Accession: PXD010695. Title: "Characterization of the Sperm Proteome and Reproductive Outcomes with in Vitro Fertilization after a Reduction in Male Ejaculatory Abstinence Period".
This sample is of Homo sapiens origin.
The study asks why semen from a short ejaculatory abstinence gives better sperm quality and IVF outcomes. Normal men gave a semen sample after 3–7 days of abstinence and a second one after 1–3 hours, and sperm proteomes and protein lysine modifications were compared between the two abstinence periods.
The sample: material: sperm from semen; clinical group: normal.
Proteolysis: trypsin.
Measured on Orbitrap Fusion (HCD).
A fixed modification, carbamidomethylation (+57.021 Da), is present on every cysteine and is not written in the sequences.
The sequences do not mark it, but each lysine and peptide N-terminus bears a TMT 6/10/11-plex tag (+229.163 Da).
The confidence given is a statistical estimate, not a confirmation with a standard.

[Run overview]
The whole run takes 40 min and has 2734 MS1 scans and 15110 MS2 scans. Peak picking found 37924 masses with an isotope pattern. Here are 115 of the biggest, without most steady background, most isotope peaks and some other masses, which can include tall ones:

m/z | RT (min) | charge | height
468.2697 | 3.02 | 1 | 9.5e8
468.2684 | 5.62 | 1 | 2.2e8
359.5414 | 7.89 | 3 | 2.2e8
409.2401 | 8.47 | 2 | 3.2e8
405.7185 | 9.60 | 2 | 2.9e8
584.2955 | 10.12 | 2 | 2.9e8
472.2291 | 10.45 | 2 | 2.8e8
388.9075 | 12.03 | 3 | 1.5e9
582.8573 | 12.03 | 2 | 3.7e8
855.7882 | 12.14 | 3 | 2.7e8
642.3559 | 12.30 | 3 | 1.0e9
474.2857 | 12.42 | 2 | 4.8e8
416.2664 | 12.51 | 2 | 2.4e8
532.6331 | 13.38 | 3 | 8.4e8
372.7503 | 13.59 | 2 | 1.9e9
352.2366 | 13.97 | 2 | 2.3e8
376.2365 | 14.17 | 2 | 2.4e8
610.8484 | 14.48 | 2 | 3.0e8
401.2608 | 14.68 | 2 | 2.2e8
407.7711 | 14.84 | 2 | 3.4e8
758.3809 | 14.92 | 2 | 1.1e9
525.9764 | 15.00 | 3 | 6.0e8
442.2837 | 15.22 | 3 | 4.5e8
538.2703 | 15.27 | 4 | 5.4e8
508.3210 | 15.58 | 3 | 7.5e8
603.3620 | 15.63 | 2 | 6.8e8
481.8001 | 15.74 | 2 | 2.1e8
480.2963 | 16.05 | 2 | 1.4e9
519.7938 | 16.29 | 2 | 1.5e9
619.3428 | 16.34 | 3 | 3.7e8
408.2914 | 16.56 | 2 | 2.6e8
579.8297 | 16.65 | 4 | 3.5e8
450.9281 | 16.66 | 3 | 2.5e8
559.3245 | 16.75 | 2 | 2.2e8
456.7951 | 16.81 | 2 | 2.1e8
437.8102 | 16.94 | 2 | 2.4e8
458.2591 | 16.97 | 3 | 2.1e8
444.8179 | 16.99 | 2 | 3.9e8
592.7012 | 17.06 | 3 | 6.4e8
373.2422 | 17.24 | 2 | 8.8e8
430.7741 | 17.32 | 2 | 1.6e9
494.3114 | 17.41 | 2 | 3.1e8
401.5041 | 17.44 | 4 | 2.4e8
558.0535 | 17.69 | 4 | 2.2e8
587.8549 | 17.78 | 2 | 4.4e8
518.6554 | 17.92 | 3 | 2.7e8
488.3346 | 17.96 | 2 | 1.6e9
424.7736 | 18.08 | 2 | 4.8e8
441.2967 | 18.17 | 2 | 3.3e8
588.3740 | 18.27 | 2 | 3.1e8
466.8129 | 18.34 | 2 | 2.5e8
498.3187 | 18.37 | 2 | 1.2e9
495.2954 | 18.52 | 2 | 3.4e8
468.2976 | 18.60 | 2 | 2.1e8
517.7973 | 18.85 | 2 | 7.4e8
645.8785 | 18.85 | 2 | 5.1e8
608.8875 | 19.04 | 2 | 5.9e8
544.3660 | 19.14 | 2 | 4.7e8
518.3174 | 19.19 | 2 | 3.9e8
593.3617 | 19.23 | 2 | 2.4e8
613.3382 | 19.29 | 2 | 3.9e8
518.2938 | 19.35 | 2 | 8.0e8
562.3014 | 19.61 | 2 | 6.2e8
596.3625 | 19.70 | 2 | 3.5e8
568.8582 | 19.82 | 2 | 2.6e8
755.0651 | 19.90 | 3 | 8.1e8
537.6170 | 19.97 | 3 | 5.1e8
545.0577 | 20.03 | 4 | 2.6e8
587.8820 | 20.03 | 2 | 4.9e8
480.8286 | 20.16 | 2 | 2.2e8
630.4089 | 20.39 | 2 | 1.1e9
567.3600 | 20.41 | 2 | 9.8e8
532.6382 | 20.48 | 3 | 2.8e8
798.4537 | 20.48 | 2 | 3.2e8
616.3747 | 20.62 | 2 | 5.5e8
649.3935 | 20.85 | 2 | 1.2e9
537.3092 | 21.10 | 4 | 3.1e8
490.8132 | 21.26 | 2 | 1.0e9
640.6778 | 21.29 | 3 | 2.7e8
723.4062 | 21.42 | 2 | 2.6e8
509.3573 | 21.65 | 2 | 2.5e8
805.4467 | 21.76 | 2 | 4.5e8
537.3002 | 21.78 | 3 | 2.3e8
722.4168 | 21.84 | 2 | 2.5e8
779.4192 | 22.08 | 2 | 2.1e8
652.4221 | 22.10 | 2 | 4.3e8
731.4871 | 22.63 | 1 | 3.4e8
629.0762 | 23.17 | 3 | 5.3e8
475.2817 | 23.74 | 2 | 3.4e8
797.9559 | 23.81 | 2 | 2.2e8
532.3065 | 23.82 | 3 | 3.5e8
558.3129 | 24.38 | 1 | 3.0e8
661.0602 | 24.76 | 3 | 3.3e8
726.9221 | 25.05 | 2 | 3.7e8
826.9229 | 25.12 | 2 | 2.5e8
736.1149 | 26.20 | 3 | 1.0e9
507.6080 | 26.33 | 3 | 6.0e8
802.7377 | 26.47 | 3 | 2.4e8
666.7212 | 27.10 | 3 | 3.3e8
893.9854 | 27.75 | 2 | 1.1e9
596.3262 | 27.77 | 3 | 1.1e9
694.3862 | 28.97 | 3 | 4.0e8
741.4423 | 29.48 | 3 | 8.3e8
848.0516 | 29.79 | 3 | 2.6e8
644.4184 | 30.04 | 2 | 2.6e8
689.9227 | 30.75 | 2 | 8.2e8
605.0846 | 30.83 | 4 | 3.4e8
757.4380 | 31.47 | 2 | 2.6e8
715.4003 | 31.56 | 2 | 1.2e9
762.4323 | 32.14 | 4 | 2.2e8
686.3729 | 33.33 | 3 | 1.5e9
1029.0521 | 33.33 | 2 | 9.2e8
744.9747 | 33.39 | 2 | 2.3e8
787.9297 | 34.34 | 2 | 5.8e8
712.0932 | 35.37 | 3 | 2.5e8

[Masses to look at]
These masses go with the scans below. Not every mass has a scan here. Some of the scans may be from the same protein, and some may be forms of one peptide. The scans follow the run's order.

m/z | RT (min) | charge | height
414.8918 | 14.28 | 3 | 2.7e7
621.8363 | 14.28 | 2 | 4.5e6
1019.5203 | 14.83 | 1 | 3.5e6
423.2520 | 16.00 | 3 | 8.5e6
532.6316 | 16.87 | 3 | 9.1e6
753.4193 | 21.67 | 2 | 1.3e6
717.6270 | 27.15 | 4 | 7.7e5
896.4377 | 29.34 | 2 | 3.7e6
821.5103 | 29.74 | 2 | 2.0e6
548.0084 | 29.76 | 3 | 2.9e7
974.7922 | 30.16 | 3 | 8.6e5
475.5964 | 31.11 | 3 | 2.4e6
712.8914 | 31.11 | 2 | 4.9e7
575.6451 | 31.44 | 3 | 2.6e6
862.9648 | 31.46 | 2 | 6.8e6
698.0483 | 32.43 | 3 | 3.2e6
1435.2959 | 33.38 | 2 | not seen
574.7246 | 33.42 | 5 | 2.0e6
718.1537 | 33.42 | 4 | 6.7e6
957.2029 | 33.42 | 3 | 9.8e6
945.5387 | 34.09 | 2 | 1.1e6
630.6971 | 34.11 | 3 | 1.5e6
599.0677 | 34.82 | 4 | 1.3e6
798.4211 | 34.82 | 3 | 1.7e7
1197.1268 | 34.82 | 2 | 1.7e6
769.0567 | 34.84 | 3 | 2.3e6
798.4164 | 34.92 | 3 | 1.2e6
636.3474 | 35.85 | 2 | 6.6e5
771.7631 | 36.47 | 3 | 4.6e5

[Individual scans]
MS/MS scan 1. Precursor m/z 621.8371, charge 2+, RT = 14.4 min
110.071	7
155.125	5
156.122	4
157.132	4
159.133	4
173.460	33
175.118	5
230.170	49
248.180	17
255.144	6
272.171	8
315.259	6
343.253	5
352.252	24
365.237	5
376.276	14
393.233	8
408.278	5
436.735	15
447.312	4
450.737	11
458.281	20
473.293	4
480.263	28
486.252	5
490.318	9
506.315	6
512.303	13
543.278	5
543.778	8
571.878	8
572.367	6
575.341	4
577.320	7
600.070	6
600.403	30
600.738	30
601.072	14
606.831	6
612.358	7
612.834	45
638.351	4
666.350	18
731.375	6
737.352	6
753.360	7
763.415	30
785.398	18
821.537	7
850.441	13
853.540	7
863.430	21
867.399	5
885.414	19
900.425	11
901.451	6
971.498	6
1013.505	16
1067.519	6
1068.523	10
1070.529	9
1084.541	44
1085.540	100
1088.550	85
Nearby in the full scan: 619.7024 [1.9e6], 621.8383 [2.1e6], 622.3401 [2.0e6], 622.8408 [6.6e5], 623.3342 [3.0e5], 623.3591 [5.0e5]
Likeliest peptide: YICPHAPR - 99%
From: Acyl-protein thioesterase 2 (LYPLA2, O95372)
Peak identities: y1 (175.118), y2 (272.171), y4 (480.263), y5 (577.320), y6 (737.352), y7 (850.441), b1 (393.233), b2 (506.315), b3 (666.350), b4 (763.415), b5++ (450.737), b6 (971.498), b6++ (486.252), y2-NH3 (255.144), a1 (365.237), a3 (638.351), precursor-H2O++ (612.834), H immonium (110.071), tag ion (230.170)

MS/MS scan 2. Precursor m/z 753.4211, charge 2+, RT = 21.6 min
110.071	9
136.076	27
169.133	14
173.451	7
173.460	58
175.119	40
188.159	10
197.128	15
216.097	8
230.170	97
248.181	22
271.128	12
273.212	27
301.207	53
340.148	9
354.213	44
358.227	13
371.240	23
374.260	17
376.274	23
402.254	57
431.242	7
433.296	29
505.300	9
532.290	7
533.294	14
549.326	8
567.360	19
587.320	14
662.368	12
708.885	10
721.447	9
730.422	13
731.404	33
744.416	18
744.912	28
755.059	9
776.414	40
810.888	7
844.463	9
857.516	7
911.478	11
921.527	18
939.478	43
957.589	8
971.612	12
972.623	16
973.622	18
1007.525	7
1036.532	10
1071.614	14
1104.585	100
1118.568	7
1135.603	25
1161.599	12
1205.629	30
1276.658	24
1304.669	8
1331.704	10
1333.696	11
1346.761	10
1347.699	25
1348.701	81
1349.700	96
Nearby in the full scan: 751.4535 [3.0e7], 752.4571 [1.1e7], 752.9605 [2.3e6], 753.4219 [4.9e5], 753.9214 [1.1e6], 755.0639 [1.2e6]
Likeliest peptide: ATPYNYPVPVR - 99%
From: NADH dehydrogenase [ubiquinone] 1 alpha subcomplex subunit 3 (NDUFA3, O95167)
Peak identities: y1 (175.119), y3 (371.240), y5 (567.360), y6 (730.422), y7 (844.463), y8 (1007.525), y9 (1104.585), y10 (1205.629), b1 (301.207), b2 (402.254), b4 (662.368), b5 (776.414), b6 (939.478), b7 (1036.532), b8 (1135.603), b10 (1331.704), y3-NH3 (354.213), b8-NH3 (1118.568), a1 (273.212), a2 (374.260), a6 (911.478), precursor-H2O++ (744.416), precursor-NH3++ (744.912), int. PV-CO (169.133), int. PV (197.128), Y immonium (136.076), tag ion (230.170)

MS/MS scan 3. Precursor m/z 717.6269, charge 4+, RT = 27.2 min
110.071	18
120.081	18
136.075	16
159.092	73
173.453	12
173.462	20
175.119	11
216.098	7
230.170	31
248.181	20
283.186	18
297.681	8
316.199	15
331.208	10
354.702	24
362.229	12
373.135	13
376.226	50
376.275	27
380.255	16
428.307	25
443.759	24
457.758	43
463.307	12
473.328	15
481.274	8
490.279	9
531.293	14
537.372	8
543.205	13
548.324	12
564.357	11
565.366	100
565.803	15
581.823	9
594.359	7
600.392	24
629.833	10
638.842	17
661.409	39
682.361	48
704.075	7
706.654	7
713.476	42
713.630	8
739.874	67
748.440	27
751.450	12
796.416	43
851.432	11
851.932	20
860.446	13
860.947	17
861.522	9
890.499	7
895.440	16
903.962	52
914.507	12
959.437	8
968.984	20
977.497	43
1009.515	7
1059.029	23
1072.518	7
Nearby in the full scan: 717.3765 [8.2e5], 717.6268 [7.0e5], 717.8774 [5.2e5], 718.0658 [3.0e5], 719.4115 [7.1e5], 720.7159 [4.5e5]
Likeliest peptide: VVHWYFSQLDSNSSNDINKR - 99%
From: SPARC-related modular calcium-binding protein 1 (SMOC1, Q9H4F8)
Peak identities: y1 (175.119), y4++ (380.255), y8++ (581.823), y10++ (682.361), y11++ (739.874), y13++ (860.446), y14++ (903.962), y15++ (977.497), y16++ (1059.029), b2 (428.307), b3 (565.366), b3++ (283.186), b4 (751.450), b4++ (376.226), b5 (914.507), b5++ (457.758), b6++ (531.293), b8++ (638.842), b11++ (796.416), y13-H2O++ (851.432), y13-NH3++ (851.932), y15-NH3++ (968.984), b7-H2O++ (565.803), b8-H2O++ (629.833), a3 (537.372), int. SQ (216.098), H immonium (110.071), F immonium (120.081), Y immonium (136.075), W immonium (159.092), tag ion (230.170), y13++ 13C (860.947)

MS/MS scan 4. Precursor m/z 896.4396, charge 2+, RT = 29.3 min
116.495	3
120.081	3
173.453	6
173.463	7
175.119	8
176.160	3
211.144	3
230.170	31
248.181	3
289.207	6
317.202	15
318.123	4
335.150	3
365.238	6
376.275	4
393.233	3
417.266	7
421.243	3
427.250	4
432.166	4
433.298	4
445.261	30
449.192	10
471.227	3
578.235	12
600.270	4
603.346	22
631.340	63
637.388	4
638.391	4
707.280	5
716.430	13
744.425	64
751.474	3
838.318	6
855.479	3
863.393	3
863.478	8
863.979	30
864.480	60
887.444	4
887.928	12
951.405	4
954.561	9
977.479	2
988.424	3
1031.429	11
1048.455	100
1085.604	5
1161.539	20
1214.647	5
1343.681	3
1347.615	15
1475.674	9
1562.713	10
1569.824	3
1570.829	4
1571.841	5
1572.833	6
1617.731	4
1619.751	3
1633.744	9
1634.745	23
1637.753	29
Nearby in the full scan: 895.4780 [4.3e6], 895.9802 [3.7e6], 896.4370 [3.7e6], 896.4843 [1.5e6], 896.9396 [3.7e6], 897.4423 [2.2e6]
Likeliest peptide: SQWIPLMEENCR - 99%
From: Bifunctional epoxide hydrolase 2 (EPHX2, P34913)
Peak identities: y1 (175.119), y2 (335.150), y3 (449.192), y4 (578.235), y5 (707.280), y6 (838.318), y7 (951.405), y8 (1048.455), y9 (1161.539), y10 (1347.615), y11 (1475.674), b1 (317.202), b2 (445.261), b3 (631.340), b4 (744.425), b6 (954.561), b7 (1085.604), b8 (1214.647), b9 (1343.681), y2-NH3 (318.123), y3-NH3 (432.166), y8-NH3 (1031.429), b2-H2O (427.250), a1 (289.207), a2 (417.266), a3 (603.346), a4 (716.430), precursor-NH3++ (887.928), int. IP (211.144), int. PLME (471.227), int. PLMEE (600.270), tag ion (230.170)

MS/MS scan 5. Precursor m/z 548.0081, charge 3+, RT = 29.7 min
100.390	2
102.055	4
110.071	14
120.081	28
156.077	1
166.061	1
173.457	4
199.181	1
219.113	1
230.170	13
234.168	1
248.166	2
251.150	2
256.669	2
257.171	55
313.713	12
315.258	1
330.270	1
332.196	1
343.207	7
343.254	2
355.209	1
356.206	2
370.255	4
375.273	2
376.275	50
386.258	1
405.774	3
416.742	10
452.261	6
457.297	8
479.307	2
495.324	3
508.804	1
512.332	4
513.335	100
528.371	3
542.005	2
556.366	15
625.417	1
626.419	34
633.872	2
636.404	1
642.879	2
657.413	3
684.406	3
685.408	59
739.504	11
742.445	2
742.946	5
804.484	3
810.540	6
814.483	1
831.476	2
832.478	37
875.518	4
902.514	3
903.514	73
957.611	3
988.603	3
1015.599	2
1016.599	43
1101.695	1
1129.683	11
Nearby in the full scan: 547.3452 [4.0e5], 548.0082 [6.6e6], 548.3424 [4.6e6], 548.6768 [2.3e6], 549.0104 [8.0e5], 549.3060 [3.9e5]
Likeliest peptide: LNVEFALIHK - 99%
From: Ribose-phosphate pyrophosphokinase 2 (PRPS2, P11908)
Peak identities: y1 (376.275), y2 (513.335), y2++ (257.171), y3 (626.419), y3++ (313.713), y4 (739.504), y4++ (370.255), y5 (810.540), y5++ (405.774), y6 (957.611), y6++ (479.307), b1 (343.254), b2 (457.297), b3 (556.366), b4 (685.408), b5 (832.478), b6 (903.514), b7 (1016.599), b8 (1129.683), b9++ (633.872), y2-H2O (495.324), a1 (315.258), a3 (528.371), a4 (657.413), a5 (804.484), a6 (875.518), a7 (988.603), precursor-H2O+++ (542.005), int. FA (219.113), int. IH (251.150), int. FAL (332.196), E immonium (102.055), H immonium (110.071), F immonium (120.081), tag ion (230.170)

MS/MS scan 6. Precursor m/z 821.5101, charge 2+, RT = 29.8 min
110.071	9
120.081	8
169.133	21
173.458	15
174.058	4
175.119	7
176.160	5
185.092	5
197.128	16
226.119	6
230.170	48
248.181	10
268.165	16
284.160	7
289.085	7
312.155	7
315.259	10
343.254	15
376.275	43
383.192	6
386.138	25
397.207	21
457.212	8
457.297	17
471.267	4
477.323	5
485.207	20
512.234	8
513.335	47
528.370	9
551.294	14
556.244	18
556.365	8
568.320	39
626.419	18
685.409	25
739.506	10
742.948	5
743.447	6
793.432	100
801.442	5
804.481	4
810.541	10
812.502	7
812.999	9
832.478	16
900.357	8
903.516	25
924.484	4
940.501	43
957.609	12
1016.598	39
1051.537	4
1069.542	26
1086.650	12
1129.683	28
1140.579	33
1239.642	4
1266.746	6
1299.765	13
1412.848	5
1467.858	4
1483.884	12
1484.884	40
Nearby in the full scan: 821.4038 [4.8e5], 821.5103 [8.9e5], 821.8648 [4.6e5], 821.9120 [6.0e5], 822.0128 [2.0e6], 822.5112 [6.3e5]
The same neutral mass as scan 5, at another charge and at about the same time. The peaks in common include that scan's b7, b8, y1, y2, y3, y4, y5 and y6.
Likeliest peptide: LNVEFALIHK - 99%
From: Ribose-phosphate pyrophosphokinase 2 (PRPS2, P11908)
Peak identities: y1 (376.275), y2 (513.335), y3 (626.419), y4 (739.506), y5 (810.541), y6 (957.609), y7 (1086.650), y9 (1299.765), b1 (343.254), b2 (457.297), b3 (556.365), b4 (685.409), b5 (832.478), b6 (903.516), b7 (1016.598), b8 (1129.683), b9 (1266.746), a1 (315.259), a3 (528.370), a5 (804.481), precursor-H2O++ (812.502), precursor-NH3++ (812.999), H immonium (110.071), F immonium (120.081), tag ion (230.170)

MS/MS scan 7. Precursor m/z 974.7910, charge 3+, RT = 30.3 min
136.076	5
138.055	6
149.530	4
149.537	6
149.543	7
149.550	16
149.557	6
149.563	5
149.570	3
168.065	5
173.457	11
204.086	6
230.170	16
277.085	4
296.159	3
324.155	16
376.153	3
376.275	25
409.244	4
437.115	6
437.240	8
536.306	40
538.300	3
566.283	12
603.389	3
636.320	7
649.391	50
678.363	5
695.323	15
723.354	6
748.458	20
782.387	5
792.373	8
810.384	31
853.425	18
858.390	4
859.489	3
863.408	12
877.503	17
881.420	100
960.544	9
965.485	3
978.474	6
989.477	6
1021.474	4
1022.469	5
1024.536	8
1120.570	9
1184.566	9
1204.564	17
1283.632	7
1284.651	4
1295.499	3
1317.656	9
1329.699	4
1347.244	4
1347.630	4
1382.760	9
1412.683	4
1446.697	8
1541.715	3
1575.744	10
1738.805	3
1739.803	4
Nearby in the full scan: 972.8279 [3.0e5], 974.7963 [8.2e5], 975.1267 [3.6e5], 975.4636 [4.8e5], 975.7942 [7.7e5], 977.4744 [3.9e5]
Likeliest peptide: GYGESSAPPEIEEYCM[Oxidation]EVLCK - 99%
From: Bifunctional epoxide hydrolase 2 (EPHX2, P34913)
Peak identities: y1 (376.275), y2 (536.306), y3 (649.391), y4 (748.458), y5 (877.503), y6 (1024.536), y7 (1184.566), y8 (1347.630), y14++ (1021.474), b4 (636.320), b5 (723.354), b6 (810.384), b7 (881.420), b8 (978.474), b10 (1204.564), b11 (1317.656), b12 (1446.697), b13 (1575.744), b14 (1738.805), y5-H2O (859.489), y6-CH4SO (960.544), y7-CH4SO (1120.570), y8-CH4SO (1283.632), y9-CH4SO (1412.683), y10-CH4SO (1541.715), y14-CH4SO++ (989.477), b6-H2O (792.373), b7-H2O (863.408), a6 (782.387), a7 (853.425), int. M[Oxidation]E (277.085), int. PPE (324.155), int. M[Oxidation]EV (376.153), int. CM[Oxidation]E (437.115), int. PPEI (437.240), int. PPEIE (566.283), int. PPEIEE (695.323), Y immonium (136.076), tag ion (230.170), b14 13C (1739.803)

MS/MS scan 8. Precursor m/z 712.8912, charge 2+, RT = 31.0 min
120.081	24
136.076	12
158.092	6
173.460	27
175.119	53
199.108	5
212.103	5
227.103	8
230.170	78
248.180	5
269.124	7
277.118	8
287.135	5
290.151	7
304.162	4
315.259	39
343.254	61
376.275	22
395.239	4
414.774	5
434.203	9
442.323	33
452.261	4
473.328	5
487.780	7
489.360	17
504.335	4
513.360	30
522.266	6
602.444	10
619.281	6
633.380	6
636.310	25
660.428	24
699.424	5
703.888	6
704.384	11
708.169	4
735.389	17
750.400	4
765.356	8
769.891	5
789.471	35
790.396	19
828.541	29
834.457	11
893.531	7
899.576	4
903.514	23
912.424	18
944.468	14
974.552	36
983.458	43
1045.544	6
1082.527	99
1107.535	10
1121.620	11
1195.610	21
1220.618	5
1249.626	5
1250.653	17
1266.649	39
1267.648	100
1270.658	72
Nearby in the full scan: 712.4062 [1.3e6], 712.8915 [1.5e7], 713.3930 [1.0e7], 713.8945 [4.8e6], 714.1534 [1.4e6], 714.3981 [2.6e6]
Likeliest peptide: IVAFENAFER - 99%
From: General vesicular transport factor p115 (USO1, O60763)
Peak identities: y1 (175.119), y2 (304.162), y4 (522.266), y5 (636.310), y6 (765.356), y7 (912.424), y8 (983.458), y9 (1082.527), b1 (343.254), b2 (442.323), b3 (513.360), b4 (660.428), b5 (789.471), b6 (903.514), b7 (974.552), b8 (1121.620), b9 (1250.653), y1-NH3 (158.092), y2-NH3 (287.135), y3-NH3 (434.203), y5-NH3 (619.281), a1 (315.259), precursor-H2O++ (703.888), precursor-NH3++ (704.384), int. FE (277.118), F immonium (120.081), tag ion (230.170)

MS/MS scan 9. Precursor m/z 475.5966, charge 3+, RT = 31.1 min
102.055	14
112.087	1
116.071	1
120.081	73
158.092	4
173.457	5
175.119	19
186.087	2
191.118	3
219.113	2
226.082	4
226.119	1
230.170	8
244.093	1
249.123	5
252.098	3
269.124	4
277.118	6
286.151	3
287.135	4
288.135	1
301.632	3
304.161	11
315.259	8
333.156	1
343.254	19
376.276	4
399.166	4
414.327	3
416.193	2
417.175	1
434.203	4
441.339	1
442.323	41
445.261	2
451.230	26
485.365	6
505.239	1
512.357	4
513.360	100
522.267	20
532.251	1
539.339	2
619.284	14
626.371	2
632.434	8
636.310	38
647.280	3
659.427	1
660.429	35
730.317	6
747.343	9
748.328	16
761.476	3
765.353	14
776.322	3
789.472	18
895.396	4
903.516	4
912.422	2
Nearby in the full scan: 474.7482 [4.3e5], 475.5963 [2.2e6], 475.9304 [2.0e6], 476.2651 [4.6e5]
The same neutral mass as scan 8, in a different charge state and at about the same time. The peaks in common include that scan's b5, b6, y1, y2, y4, y5, y6 and y7.
Likeliest peptide: IVAFENAFER - 99%
From: General vesicular transport factor p115 (USO1, O60763)
Peak identities: y1 (175.119), y2 (304.161), y3 (451.230), y3++ (226.119), y4 (522.267), y5 (636.310), y6 (765.353), y7 (912.422), b1 (343.254), b2 (442.323), b3 (513.360), b4 (660.429), b5 (789.472), b6 (903.516), y1-NH3 (158.092), y2-H2O (286.151), y2-NH3 (287.135), y3-NH3 (434.203), y4-NH3 (505.239), y5-NH3 (619.284), y6-H2O (747.343), y6-NH3 (748.328), y7-NH3 (895.396), a1 (315.259), a2 (414.327), a3 (485.365), a4 (632.434), a5 (761.476), int. NA (186.087), int. AF-CO (191.118), int. AF (219.113), int. EN-H2O (226.082), int. EN (244.093), int. FE-CO (249.123), int. FE (277.118), int. NAF (333.156), E immonium (102.055), R-NH3 immonium (112.087), F immonium (120.081), tag ion (230.170)

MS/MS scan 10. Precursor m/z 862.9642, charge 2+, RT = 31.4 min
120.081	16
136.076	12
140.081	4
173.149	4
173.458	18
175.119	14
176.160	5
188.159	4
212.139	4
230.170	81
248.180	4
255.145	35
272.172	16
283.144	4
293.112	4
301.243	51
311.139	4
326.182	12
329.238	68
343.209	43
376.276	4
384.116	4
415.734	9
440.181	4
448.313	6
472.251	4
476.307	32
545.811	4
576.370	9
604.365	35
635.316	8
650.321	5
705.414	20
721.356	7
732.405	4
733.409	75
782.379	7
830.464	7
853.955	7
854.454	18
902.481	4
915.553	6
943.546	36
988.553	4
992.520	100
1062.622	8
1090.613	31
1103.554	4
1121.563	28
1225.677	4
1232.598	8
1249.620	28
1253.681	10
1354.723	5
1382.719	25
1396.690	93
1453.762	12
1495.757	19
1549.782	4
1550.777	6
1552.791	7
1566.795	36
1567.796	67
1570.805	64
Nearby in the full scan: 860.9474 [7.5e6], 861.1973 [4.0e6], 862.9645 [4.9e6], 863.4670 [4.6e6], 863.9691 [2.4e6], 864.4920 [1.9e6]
Likeliest peptide: VFQEPLFYEAPR - 99%
From: Procathepsin L (CTSL, P07711)
Peak identities: y1 (175.119), y2 (272.172), y3 (343.209), y4 (472.251), y5 (635.316), y6 (782.379), y8 (992.520), y9 (1121.563), y10 (1249.620), y11 (1396.690), b1 (329.238), b2 (476.307), b3 (604.365), b4 (733.409), b5 (830.464), b6 (943.546), b7 (1090.613), b8 (1253.681), b9 (1382.719), b10 (1453.762), y2-NH3 (255.145), y3-NH3 (326.182), y9-H2O (1103.554), y10-NH3 (1232.598), a1 (301.243), a2 (448.313), a3 (576.370), a4 (705.414), a6 (915.553), a7 (1062.622), a8 (1225.677), a9 (1354.723), precursor-H2O++ (853.955), precursor-NH3++ (854.454), int. FY-CO (283.144), int. YE (293.112), int. FY (311.139), int. FYE (440.181), int. PLFYE (650.321), int. PLFYEA (721.356), F immonium (120.081), Y immonium (136.076), tag ion (230.170)

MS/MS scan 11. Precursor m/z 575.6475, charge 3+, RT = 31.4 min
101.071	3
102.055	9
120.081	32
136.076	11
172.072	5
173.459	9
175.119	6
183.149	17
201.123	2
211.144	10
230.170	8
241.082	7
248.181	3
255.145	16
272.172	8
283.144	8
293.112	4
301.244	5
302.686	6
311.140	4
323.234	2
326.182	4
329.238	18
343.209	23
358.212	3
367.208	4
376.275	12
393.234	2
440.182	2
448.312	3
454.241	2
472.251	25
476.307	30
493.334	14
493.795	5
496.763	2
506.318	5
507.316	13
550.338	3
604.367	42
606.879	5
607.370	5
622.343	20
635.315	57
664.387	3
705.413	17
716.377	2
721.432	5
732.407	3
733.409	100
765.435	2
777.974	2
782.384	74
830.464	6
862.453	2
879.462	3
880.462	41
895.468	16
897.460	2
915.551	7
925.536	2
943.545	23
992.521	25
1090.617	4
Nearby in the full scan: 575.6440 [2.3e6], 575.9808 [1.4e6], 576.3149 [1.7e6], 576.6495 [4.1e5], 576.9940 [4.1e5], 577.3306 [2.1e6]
The same neutral mass as scan 10, at another charge and at about the same time. The peaks in common include that scan's b7, y1, y2, y3, y4, y5, y6 and y8.
Likeliest peptide: VFQEPLFYEAPR - 99%
From: Procathepsin L (CTSL, P07711)
Peak identities: y1 (175.119), y2 (272.172), y3 (343.209), y4 (472.251), y5 (635.315), y6 (782.384), y7 (895.468), y8 (992.521), y8++ (496.763), b1 (329.238), b2 (476.307), b3 (604.367), b4 (733.409), b5 (830.464), b6 (943.545), b7 (1090.617), y2-NH3 (255.145), y3-NH3 (326.182), y4-H2O (454.241), b4-NH3 (716.377), b6-H2O (925.536), a1 (301.244), a2 (448.312), a4 (705.413), a6 (915.551), int. PL-CO (183.149), int. PL (211.144), int. FY-CO (283.144), int. YE (293.112), int. FY (311.140), int. PLF (358.212), int. FYE (440.182), Q immonium (101.071), E immonium (102.055), F immonium (120.081), Y immonium (136.076), tag ion (230.170)

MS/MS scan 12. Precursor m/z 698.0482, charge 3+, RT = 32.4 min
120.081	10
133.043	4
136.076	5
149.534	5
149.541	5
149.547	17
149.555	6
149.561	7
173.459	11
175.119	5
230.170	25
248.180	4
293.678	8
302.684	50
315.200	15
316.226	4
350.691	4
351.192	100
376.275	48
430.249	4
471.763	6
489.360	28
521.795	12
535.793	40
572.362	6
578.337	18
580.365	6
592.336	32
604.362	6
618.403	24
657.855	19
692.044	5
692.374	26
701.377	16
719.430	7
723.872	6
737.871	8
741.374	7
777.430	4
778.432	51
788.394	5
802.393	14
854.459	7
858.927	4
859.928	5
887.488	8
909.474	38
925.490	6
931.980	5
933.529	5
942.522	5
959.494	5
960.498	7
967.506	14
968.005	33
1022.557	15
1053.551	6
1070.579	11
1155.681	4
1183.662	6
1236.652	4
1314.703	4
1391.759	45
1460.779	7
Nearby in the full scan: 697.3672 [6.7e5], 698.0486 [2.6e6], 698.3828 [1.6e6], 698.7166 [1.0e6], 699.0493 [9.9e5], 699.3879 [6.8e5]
Likeliest peptide: AERDGLAQLMCELK - 99%
From: Bifunctional epoxide hydrolase 2 (EPHX2, P34913)
Peak identities: y1 (376.275), y2 (489.360), y3 (618.403), y4 (778.432), y5 (909.474), y6 (1022.557), y10 (1391.759), b2 (430.249), b3++ (293.678), b4 (701.377), b4++ (351.192), b7 (942.522), b7++ (471.763), b8 (1070.579), b8++ (535.793), b9 (1183.662), b9++ (592.336), b10 (1314.703), b10++ (657.855), b11++ (737.871), b12++ (802.393), b13++ (858.927), b5-NH3 (741.374), b6-NH3 (854.459), b7-NH3 (925.490), b8-NH3 (1053.551), precursor-H2O+++ (692.044), precursor-NH3+++ (692.374), C(cam) immonium (133.043), tag ion (230.170)

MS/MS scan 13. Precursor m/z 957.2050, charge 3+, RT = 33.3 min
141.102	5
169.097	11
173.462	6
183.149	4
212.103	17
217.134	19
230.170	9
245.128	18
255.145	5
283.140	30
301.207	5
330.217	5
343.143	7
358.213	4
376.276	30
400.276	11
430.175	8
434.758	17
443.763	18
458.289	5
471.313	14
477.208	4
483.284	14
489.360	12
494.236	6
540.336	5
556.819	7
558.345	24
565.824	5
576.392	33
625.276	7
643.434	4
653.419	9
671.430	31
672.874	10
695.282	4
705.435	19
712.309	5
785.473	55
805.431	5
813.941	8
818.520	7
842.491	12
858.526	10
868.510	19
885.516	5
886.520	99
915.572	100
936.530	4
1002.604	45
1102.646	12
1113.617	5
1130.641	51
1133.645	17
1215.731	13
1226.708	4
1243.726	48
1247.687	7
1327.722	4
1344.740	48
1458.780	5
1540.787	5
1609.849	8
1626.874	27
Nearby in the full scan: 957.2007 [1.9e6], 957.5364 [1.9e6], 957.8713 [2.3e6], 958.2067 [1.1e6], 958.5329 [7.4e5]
Likeliest peptide: AVASLNTPFIPANPNMSPLESIK - 99%
From: Bifunctional epoxide hydrolase 2 (EPHX2, P34913)
Peak identities: y1 (376.276), y2 (489.360), y3 (576.392), y4 (705.435), y5 (818.520), y6 (915.572), y6++ (458.289), y7 (1002.604), y8 (1133.645), y9 (1247.687), y10 (1344.740), y10++ (672.874), y11 (1458.780), y13 (1626.874), y13++ (813.941), b1 (301.207), b2 (400.276), b3 (471.313), b4 (558.345), b5 (671.430), b6 (785.473), b7 (886.520), b9 (1130.641), b10 (1243.726), y10-NH3 (1327.722), y13-NH3 (1609.849), y13-NH3++ (805.431), b4-H2O (540.336), b5-H2O (653.419), b7-H2O (868.510), b9-NH3 (1113.617), b10-NH3 (1226.708), a5 (643.434), a7 (858.526), a9 (1102.646), a10 (1215.731), int. PA-CO (141.102), int. PA (169.097), int. NP (212.103), int. PF-CO (217.134), int. PF (245.128), int. PAN (283.140), int. PNM (343.143), int. PFI (358.213), int. PNMS (430.175), int. PANPN (494.236), int. PANPNM (625.276), tag ion (230.170)

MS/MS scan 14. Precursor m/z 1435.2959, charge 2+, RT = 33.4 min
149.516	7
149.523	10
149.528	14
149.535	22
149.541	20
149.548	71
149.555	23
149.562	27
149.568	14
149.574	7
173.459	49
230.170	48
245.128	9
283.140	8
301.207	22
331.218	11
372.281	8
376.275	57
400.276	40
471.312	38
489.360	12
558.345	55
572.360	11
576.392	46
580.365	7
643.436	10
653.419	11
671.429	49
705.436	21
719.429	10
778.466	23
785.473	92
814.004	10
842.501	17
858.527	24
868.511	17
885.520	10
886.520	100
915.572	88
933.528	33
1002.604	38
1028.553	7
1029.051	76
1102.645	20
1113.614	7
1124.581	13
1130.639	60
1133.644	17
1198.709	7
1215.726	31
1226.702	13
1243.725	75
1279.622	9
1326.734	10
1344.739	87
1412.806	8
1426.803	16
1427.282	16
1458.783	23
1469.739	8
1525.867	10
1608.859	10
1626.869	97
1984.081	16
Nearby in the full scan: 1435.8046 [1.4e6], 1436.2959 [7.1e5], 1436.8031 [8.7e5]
The same neutral mass as scan 13, in a different charge state and at about the same time. The peaks in common include that scan's y3, y4, y6, y7, y8, y10, y11 and y13.
Likeliest peptide: AVASLNTPFIPANPNMSPLESIK - 99%
From: Bifunctional epoxide hydrolase 2 (EPHX2, P34913)
Peak identities: y1 (376.275), y2 (489.360), y3 (576.392), y4 (705.436), y6 (915.572), y7 (1002.604), y8 (1133.644), y10 (1344.739), y11 (1458.783), y13 (1626.869), y16 (1984.081), b1 (301.207), b2 (400.276), b3 (471.312), b4 (558.345), b5 (671.429), b6 (785.473), b7 (886.520), b9 (1130.639), b10 (1243.725), b13 (1525.867), y10-H2O (1326.734), y13-H2O (1608.859), b5-H2O (653.419), b7-H2O (868.511), b9-NH3 (1113.614), b10-NH3 (1226.702), a2 (372.281), a5 (643.436), a7 (858.527), a9 (1102.645), a10 (1215.726), int. PF (245.128), int. PAN (283.140), tag ion (230.170)

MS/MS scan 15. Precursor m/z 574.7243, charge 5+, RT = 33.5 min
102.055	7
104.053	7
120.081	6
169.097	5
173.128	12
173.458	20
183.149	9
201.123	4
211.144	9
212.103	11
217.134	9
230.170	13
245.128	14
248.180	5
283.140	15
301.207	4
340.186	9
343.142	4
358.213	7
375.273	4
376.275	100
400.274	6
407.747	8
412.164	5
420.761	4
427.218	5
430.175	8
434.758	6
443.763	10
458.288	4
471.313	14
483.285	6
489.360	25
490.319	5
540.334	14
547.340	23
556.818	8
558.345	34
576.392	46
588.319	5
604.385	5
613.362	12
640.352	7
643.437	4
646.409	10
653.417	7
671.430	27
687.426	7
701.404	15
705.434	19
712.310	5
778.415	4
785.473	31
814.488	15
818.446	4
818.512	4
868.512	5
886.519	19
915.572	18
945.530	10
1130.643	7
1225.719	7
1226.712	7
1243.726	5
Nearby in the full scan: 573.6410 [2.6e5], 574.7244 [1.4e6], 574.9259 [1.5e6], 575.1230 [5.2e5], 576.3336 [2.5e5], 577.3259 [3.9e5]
Same neutral mass as scan 14, at another charge and at about the same time. The peaks in common include scan 14's b7, b9, b10, y1, y2, y3, y4 and y6.
Likeliest peptide: AVASLNTPFIPANPNMSPLESIK - 99%
From: Bifunctional epoxide hydrolase 2 (EPHX2, P34913)
Peak identities: y1 (376.275), y2 (489.360), y3 (576.392), y4 (705.434), y5 (818.512), y6 (915.572), y6++ (458.288), b1 (301.207), b2 (400.274), b3 (471.313), b4 (558.345), b5 (671.430), b6 (785.473), b7 (886.519), b9 (1130.643), b10 (1243.726), y4-H2O (687.426), b4-H2O (540.334), b5-H2O (653.417), b7-H2O (868.512), b10-H2O (1225.719), a5 (643.437), int. PA (169.097), int. SL-CO (173.128), int. IP-CO (183.149), int. SL (201.123), int. IP (211.144), int. NP (212.103), int. PF-CO (217.134), int. PF (245.128), int. PAN (283.140), int. PLE (340.186), int. PNM (343.142), int. PFI (358.213), int. SPLE (427.218), int. PNMS (430.175), E immonium (102.055), M immonium (104.053), F immonium (120.081), tag ion (230.170), b10-H2O 13C (1226.712)

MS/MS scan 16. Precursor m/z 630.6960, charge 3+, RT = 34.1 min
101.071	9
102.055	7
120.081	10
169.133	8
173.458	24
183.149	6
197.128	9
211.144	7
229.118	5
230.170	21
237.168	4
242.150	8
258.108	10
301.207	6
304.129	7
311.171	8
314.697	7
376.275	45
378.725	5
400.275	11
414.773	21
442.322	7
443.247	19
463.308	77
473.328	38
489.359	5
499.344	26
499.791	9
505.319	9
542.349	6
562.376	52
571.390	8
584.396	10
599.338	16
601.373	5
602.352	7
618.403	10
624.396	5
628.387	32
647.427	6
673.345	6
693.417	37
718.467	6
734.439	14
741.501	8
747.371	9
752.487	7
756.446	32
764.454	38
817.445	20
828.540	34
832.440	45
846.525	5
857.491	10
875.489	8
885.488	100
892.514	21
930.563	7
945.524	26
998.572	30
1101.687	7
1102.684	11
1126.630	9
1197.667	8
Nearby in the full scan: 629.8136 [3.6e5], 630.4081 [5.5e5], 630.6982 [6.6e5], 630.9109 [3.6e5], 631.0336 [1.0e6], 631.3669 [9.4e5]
Likeliest peptide: GIVEQEIQAMVSK - 99%
From: Huntingtin (HTT, P42858)
Peak identities: y1 (376.275), y2 (463.308), y3 (562.376), y4 (693.417), y5 (764.454), y6 (892.514), b2 (400.275), b3 (499.344), b4 (628.387), b5 (756.446), b6 (885.488), b7 (998.572), b8 (1126.630), b9 (1197.667), y6-NH3 (875.489), a6 (857.491), int. VE (229.118), int. IQ (242.150), int. EQ (258.108), Q immonium (101.071), E immonium (102.055), tag ion (230.170)

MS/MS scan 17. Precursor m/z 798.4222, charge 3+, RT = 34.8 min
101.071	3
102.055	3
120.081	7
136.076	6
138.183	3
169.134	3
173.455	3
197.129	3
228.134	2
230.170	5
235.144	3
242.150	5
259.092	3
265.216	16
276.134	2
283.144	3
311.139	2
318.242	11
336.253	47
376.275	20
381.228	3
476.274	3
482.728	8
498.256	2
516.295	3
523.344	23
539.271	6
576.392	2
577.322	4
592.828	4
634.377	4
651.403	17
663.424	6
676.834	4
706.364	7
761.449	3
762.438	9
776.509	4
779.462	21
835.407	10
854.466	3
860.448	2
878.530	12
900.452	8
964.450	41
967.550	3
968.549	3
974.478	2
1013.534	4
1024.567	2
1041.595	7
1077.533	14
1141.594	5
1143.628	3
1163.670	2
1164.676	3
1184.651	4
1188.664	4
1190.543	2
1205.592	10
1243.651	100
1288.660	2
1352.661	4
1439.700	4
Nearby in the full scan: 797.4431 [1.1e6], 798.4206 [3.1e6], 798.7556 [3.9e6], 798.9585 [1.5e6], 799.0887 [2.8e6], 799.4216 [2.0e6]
Likeliest peptide: M[Oxidation]VTEEEIQFYVQQFK - 99%
From: Bifunctional epoxide hydrolase 2 (EPHX2, P34913)
Peak identities: y1 (376.275), y2 (523.344), y3 (651.403), y4 (779.462), y5 (878.530), y6 (1041.595), y7 (1188.664), b2 (476.274), b3 (577.322), b4 (706.364), b5 (835.407), b6 (964.450), b7 (1077.533), b8 (1205.592), b9 (1352.661), y3-NH3 (634.377), y4-H2O (761.449), y4-NH3 (762.438), y6-NH3 (1024.567), y12-NH3++ (900.452), b7-CH4SO (1013.534), b8-CH4SO (1141.594), b9-CH4SO (1288.660), int. VQ (228.134), int. IQ (242.150), int. EE (259.092), int. QF (276.134), int. FY-CO (283.144), int. FY (311.139), Q immonium (101.071), E immonium (102.055), F immonium (120.081), Y immonium (136.076), tag ion (230.170)

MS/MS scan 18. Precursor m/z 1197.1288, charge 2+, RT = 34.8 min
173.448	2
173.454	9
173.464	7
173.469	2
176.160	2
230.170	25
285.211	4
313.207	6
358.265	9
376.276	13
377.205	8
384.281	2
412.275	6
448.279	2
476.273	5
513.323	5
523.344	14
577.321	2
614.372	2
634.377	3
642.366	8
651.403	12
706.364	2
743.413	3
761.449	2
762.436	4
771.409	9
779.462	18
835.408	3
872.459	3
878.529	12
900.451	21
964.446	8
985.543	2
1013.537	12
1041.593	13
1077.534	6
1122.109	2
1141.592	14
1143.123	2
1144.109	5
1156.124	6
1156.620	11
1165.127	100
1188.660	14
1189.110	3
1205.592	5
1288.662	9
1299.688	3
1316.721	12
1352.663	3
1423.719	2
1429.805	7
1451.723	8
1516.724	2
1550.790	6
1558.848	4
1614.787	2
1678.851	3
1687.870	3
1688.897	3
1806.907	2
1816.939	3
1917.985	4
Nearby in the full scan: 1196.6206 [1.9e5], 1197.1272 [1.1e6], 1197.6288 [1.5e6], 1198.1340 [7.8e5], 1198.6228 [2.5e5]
Same neutral mass as scan 17, in a different charge state and at about the same time. The peaks in common include that scan's b9, y1, y2, y3, y4, y5, y6 and y7.
Likeliest peptide: M[Oxidation]VTEEEIQFYVQQFK - 99%
From: Bifunctional epoxide hydrolase 2 (EPHX2, P34913)
Peak identities: y1 (376.276), y2 (523.344), y3 (651.403), y4 (779.462), y5 (878.529), y6 (1041.593), y7 (1188.660), y8 (1316.721), y9 (1429.805), y10 (1558.848), y12 (1816.939), y13 (1917.985), b1 (377.205), b2 (476.273), b3 (577.321), b4 (706.364), b5 (835.408), b6 (964.446), b7 (1077.534), b8 (1205.592), b9 (1352.663), b11 (1614.787), y1-H2O (358.265), y3-NH3 (634.377), y4-H2O (761.449), y4-NH3 (762.436), y8-NH3 (1299.688), y10-NH3++ (771.409), y12-NH3++ (900.451), b2-CH4SO (412.275), b3-CH4SO (513.323), b4-CH4SO (642.366), b7-CH4SO (1013.537), b8-CH4SO (1141.592), b9-CH4SO (1288.662), b10-CH4SO (1451.723), b11-CH4SO (1550.790), b12-CH4SO (1678.851), b13-CH4SO (1806.907), a2 (448.279), precursor-CH4SO++ (1165.127), tag ion (230.170)

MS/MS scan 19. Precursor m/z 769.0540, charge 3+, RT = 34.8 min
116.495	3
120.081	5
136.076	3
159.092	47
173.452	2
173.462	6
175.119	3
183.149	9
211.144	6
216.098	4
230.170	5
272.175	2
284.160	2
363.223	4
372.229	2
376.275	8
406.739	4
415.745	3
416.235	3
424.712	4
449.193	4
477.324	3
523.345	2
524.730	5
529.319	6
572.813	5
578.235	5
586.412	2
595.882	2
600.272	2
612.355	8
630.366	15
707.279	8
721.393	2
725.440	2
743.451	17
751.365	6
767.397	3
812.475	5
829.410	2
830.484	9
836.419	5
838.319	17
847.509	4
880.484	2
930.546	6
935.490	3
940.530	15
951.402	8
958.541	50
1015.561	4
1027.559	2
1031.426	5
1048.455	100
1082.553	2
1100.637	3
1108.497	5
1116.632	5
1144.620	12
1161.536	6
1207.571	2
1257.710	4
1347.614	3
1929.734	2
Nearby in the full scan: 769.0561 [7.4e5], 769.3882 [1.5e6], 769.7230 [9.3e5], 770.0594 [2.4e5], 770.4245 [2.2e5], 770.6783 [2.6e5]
Relative to scan 4, the neutral mass is about 513.28 Da heavier. The peaks in common include that scan's y3, y4, y5, y6, y7, y8, y9 and y10. Shifted by that mass: scan 4's b1 to 830.484 (b6 here), b2 to 958.541 (b7 here), b3 to 1144.620 (b8 here), b4 to 1257.710 (b9 here).
Likeliest peptide: GEITLSQWIPLMEENCR - 99%
From: Bifunctional epoxide hydrolase 2 (EPHX2, P34913)
Peak identities: y1 (175.119), y3 (449.193), y4 (578.235), y5 (707.279), y6 (838.319), y7 (951.402), y8 (1048.455), y8++ (524.730), y9 (1161.536), y10 (1347.614), b2 (416.235), b3 (529.319), b4 (630.366), b5 (743.451), b6 (830.484), b7 (958.541), b8 (1144.620), b9 (1257.710), y8-NH3 (1031.426), b4-H2O (612.355), b5-H2O (725.440), b6-H2O (812.475), b7-H2O (940.530), a7 (930.546), a8 (1116.632), int. IP-CO (183.149), int. IP (211.144), int. SQ (216.098), int. PLMEE (600.272), W immonium (159.092), tag ion (230.170)

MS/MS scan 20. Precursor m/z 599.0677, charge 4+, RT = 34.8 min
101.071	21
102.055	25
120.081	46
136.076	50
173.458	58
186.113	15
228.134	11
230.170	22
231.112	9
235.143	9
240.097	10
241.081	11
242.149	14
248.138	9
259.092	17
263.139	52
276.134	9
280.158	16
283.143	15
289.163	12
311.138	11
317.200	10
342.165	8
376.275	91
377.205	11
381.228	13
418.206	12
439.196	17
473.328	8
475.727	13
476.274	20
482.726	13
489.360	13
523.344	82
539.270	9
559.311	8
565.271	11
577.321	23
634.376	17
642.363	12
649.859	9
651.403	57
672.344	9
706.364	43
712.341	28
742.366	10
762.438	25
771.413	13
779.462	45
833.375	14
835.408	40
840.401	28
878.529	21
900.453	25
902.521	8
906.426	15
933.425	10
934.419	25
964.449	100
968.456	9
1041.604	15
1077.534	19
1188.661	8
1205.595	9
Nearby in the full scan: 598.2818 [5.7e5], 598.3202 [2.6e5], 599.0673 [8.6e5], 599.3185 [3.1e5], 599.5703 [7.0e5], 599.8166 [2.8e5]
The same neutral mass as scan 18, in a different charge state and at about the same time. Recurring here: that scan's b7, b8, y1, y2, y3, y4, y5 and y7.
Likeliest peptide: M[Oxidation]VTEEEIQFYVQQFK - 99%
From: Bifunctional epoxide hydrolase 2 (EPHX2, P34913)
Peak identities: y1 (376.275), y2 (523.344), y3 (651.403), y4 (779.462), y5 (878.529), y7 (1188.661), b1 (377.205), b2 (476.274), b3 (577.321), b4 (706.364), b5 (835.408), b6 (964.449), b7 (1077.534), b8 (1205.595), y3-NH3 (634.376), y4-NH3 (762.438), y10-NH3++ (771.413), y12-NH3++ (900.453), b3-H2O (559.311), b4-CH4SO (642.363), int. VQ (228.134), int. YV-CO (235.143), int. EE-H2O (241.081), int. IQ (242.149), int. QF-CO (248.138), int. EE (259.092), int. YV (263.139), int. QF (276.134), int. FY-CO (283.143), int. FY (311.138), int. QFY (439.196), Q immonium (101.071), E immonium (102.055), F immonium (120.081), Y immonium (136.076), tag ion (230.170)

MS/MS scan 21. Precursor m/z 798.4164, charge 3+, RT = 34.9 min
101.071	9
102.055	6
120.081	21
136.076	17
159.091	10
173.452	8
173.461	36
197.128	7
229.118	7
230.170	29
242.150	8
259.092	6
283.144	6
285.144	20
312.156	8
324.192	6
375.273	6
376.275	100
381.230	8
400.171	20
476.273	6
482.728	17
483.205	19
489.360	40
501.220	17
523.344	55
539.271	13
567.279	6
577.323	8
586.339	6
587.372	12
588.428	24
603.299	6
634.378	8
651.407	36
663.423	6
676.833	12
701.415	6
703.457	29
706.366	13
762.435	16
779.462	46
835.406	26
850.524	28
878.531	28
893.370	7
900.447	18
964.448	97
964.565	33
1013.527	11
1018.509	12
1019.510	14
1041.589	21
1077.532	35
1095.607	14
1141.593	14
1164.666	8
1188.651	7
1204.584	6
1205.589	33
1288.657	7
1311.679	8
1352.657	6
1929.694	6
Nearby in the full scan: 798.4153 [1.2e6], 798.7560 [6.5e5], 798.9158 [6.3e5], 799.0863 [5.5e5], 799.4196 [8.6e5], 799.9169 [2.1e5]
The same neutral mass as scan 20, in a different charge state and at about the same time. The peaks in common include that scan's b7, b8, y1, y2, y3, y4, y5 and y7.
Likeliest peptide: M[Oxidation]VTEEEIQFYVQQFK - 90%
From: Bifunctional epoxide hydrolase 2 (EPHX2, P34913)
Peak identities: y1 (376.275), y2 (523.344), y3 (651.407), y4 (779.462), y5 (878.531), y6 (1041.589), y7 (1188.651), b2 (476.273), b3 (577.323), b4 (706.366), b5 (835.406), b6 (964.448), b7 (1077.532), b8 (1205.589), b9 (1352.657), y3-NH3 (634.378), y4-NH3 (762.435), y12-NH3++ (900.447), b7-CH4SO (1013.527), b8-CH4SO (1141.593), b9-CH4SO (1288.657), int. IQ (242.150), int. EE (259.092), int. EEEI (501.220), Q immonium (101.071), E immonium (102.055), F immonium (120.081), Y immonium (136.076), tag ion (230.170)

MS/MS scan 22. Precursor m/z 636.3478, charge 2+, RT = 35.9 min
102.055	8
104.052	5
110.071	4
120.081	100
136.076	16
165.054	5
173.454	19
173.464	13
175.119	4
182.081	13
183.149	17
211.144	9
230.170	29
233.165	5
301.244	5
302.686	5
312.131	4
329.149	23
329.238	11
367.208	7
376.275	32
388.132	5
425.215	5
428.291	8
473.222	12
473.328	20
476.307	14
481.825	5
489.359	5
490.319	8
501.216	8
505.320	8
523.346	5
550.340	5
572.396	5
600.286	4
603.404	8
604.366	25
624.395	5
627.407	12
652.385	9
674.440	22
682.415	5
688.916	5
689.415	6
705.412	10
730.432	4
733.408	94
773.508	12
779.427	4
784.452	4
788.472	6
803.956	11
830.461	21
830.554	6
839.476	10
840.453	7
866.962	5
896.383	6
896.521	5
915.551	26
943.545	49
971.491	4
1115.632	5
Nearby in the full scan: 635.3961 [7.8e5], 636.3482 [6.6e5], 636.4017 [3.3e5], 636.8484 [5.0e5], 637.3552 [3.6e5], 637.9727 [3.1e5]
Compared with scan 10, the neutral mass is about 453.23 Da lighter. The peaks in common include that scan's b1, b2, b3, b4, b5 and b6. Shifted by that mass: that scan's y5 to 182.081 (y1 here), y6 to 329.149 (y2 here).
Likeliest peptide: VFQEPLFY - 99%
From: Procathepsin L (CTSL, P07711)
Peak identities: y1 (182.081), y2 (329.149), b1 (329.238), b2 (476.307), b3 (604.366), b4 (733.408), b5 (830.461), b6 (943.545), a1 (301.244), a4 (705.412), a6 (915.551), int. PL-CO (183.149), int. PL (211.144), E immonium (102.055), F immonium (120.081), Y immonium (136.076), tag ion (230.170)

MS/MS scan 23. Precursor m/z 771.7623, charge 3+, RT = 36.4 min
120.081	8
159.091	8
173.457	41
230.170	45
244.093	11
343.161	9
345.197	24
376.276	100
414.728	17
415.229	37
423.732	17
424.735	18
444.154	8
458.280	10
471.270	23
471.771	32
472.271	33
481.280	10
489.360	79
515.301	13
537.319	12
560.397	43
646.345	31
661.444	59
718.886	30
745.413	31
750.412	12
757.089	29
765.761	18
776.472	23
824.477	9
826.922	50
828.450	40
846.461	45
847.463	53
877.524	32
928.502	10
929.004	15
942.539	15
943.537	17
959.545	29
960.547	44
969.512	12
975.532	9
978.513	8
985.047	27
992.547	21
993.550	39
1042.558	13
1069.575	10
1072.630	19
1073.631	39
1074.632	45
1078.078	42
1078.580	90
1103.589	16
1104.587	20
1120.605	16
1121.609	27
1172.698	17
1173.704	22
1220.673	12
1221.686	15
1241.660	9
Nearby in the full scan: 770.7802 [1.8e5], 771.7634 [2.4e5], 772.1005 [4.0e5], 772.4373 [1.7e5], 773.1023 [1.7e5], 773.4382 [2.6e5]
Likeliest peptide: none found

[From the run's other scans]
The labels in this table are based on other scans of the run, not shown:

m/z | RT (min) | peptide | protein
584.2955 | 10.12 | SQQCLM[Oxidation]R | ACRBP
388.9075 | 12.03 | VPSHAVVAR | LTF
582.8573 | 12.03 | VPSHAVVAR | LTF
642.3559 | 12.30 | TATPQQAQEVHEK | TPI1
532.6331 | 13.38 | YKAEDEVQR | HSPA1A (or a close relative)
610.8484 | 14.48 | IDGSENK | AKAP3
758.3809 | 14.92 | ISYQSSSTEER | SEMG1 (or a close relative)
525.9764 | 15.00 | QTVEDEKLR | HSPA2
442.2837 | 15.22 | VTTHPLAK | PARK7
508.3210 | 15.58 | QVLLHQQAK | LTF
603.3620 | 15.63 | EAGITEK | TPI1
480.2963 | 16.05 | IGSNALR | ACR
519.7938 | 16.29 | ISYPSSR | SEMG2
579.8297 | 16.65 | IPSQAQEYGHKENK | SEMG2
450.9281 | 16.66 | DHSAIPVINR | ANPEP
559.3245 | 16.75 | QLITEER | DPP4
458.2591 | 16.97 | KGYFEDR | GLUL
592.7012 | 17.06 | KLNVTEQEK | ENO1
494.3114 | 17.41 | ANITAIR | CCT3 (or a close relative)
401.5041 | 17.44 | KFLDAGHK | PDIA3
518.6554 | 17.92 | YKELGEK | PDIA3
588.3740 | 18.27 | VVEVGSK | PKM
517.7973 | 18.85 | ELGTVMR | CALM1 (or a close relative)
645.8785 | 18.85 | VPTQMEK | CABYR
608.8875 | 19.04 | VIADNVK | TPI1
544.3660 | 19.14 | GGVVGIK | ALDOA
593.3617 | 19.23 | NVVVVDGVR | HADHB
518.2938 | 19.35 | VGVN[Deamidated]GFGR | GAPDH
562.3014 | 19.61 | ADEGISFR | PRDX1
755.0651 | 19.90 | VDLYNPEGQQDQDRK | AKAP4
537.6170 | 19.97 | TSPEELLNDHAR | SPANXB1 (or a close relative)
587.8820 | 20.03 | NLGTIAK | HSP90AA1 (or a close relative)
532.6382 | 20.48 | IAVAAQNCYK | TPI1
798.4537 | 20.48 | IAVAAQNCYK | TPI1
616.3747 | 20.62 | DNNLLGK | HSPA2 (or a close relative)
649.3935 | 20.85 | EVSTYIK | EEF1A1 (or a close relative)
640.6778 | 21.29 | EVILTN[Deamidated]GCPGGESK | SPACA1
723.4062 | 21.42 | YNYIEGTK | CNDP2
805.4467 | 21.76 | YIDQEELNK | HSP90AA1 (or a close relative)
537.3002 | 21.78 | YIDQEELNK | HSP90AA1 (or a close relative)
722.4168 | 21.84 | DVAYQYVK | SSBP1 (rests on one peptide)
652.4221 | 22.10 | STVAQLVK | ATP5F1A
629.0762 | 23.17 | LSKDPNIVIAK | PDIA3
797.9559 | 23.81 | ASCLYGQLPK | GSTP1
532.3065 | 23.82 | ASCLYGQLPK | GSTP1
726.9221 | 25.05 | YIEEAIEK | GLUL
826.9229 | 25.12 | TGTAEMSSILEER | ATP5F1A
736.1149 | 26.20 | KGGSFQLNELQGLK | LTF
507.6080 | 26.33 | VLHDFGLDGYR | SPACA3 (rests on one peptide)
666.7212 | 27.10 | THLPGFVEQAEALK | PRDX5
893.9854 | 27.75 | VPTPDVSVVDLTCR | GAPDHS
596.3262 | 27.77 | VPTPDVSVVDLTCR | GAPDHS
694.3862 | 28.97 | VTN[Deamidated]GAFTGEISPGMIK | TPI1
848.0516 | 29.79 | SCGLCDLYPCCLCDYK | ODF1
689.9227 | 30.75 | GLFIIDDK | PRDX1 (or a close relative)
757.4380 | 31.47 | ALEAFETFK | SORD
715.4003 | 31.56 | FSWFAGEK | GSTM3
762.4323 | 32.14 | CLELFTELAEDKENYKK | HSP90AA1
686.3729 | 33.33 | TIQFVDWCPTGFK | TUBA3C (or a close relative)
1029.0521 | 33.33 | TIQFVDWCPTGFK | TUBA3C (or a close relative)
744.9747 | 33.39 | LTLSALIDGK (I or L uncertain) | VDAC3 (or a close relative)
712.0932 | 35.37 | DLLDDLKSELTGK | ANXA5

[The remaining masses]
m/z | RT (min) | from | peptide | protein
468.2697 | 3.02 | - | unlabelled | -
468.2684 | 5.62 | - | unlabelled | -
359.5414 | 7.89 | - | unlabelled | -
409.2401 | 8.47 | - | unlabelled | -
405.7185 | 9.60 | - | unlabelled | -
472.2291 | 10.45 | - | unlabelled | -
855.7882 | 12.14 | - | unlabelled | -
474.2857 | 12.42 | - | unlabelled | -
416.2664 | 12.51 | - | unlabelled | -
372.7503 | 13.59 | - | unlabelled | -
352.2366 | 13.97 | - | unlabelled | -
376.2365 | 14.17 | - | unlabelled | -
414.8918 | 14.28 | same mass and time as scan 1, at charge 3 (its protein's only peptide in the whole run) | YICPHAPR | LYPLA2 (rests on one peptide)
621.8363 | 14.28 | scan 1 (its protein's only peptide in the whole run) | YICPHAPR | LYPLA2 (rests on one peptide)
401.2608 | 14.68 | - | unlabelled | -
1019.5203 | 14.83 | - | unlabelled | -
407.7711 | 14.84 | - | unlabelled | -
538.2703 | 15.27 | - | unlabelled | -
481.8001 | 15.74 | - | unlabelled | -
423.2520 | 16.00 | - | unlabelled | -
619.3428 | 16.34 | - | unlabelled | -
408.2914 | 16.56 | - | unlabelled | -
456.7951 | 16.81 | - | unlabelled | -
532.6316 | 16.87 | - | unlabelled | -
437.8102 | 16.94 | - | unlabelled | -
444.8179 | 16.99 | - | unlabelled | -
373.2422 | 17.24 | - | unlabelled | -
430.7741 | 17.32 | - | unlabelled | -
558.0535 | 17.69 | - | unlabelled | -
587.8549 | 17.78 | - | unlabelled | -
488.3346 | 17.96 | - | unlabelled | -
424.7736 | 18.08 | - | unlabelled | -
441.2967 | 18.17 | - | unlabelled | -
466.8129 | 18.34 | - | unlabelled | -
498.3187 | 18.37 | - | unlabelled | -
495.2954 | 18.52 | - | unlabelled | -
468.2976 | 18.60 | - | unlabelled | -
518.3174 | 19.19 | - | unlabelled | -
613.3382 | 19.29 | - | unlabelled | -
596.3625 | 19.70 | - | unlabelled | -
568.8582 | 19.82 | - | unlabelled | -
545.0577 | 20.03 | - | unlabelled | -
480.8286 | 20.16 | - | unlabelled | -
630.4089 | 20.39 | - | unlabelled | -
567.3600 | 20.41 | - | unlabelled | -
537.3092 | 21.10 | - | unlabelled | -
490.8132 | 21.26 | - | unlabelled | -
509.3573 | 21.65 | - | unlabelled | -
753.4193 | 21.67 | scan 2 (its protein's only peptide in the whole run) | ATPYNYPVPVR | NDUFA3 (rests on one peptide)
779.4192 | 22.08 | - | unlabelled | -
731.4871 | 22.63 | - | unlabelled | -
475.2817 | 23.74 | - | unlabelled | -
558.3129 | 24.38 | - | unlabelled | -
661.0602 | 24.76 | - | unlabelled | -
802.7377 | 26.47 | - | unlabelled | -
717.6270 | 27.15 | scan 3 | VVHWYFSQLDSNSSNDINKR | SMOC1
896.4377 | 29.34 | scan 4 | SQWIPLMEENCR | EPHX2
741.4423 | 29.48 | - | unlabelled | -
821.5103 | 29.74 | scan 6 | LNVEFALIHK | PRPS2
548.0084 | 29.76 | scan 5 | LNVEFALIHK | PRPS2
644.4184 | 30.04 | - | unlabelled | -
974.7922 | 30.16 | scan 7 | GYGESSAPPEIEEYCM[Oxidation]EVLCK | EPHX2
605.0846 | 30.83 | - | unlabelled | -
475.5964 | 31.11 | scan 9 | IVAFENAFER | USO1
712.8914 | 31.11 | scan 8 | IVAFENAFER | USO1
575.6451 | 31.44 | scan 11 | VFQEPLFYEAPR | CTSL
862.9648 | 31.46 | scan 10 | VFQEPLFYEAPR | CTSL
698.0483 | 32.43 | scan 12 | AERDGLAQLMCELK | EPHX2
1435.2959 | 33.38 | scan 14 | AVASLNTPFIPANPNMSPLESIK | EPHX2
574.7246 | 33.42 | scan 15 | AVASLNTPFIPANPNMSPLESIK | EPHX2
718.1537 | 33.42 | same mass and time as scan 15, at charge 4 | AVASLNTPFIPANPNMSPLESIK | EPHX2
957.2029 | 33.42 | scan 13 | AVASLNTPFIPANPNMSPLESIK | EPHX2
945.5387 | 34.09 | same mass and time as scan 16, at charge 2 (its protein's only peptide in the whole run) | GIVEQEIQAMVSK | HTT (rests on one peptide)
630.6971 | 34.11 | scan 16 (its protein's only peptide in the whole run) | GIVEQEIQAMVSK | HTT (rests on one peptide)
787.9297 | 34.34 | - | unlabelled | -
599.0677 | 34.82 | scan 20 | M[Oxidation]VTEEEIQFYVQQFK | EPHX2
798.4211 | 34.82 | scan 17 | M[Oxidation]VTEEEIQFYVQQFK | EPHX2
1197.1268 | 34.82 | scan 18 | M[Oxidation]VTEEEIQFYVQQFK | EPHX2
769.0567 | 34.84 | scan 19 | GEITLSQWIPLMEENCR | EPHX2
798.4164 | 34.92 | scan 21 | M[Oxidation]VTEEEIQFYVQQFK | EPHX2
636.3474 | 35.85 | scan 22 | VFQEPLFY | CTSL
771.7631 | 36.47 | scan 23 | unlabelled | -

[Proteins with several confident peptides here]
- Scans 4, 7, 12, 13, 14, 15, 17, 18, 19, 20 and 21: 6 peptides of Bifunctional epoxide hydrolase 2 (EPHX2, P34913). These scans cover residues 56-72, 131-144, 295-315, 354-376 and 441-455 of its 555 residues.
- Scans 10, 11 and 22: 2 peptides of Procathepsin L (CTSL, P07711). These scans cover residues 105-116 of its 333 residues.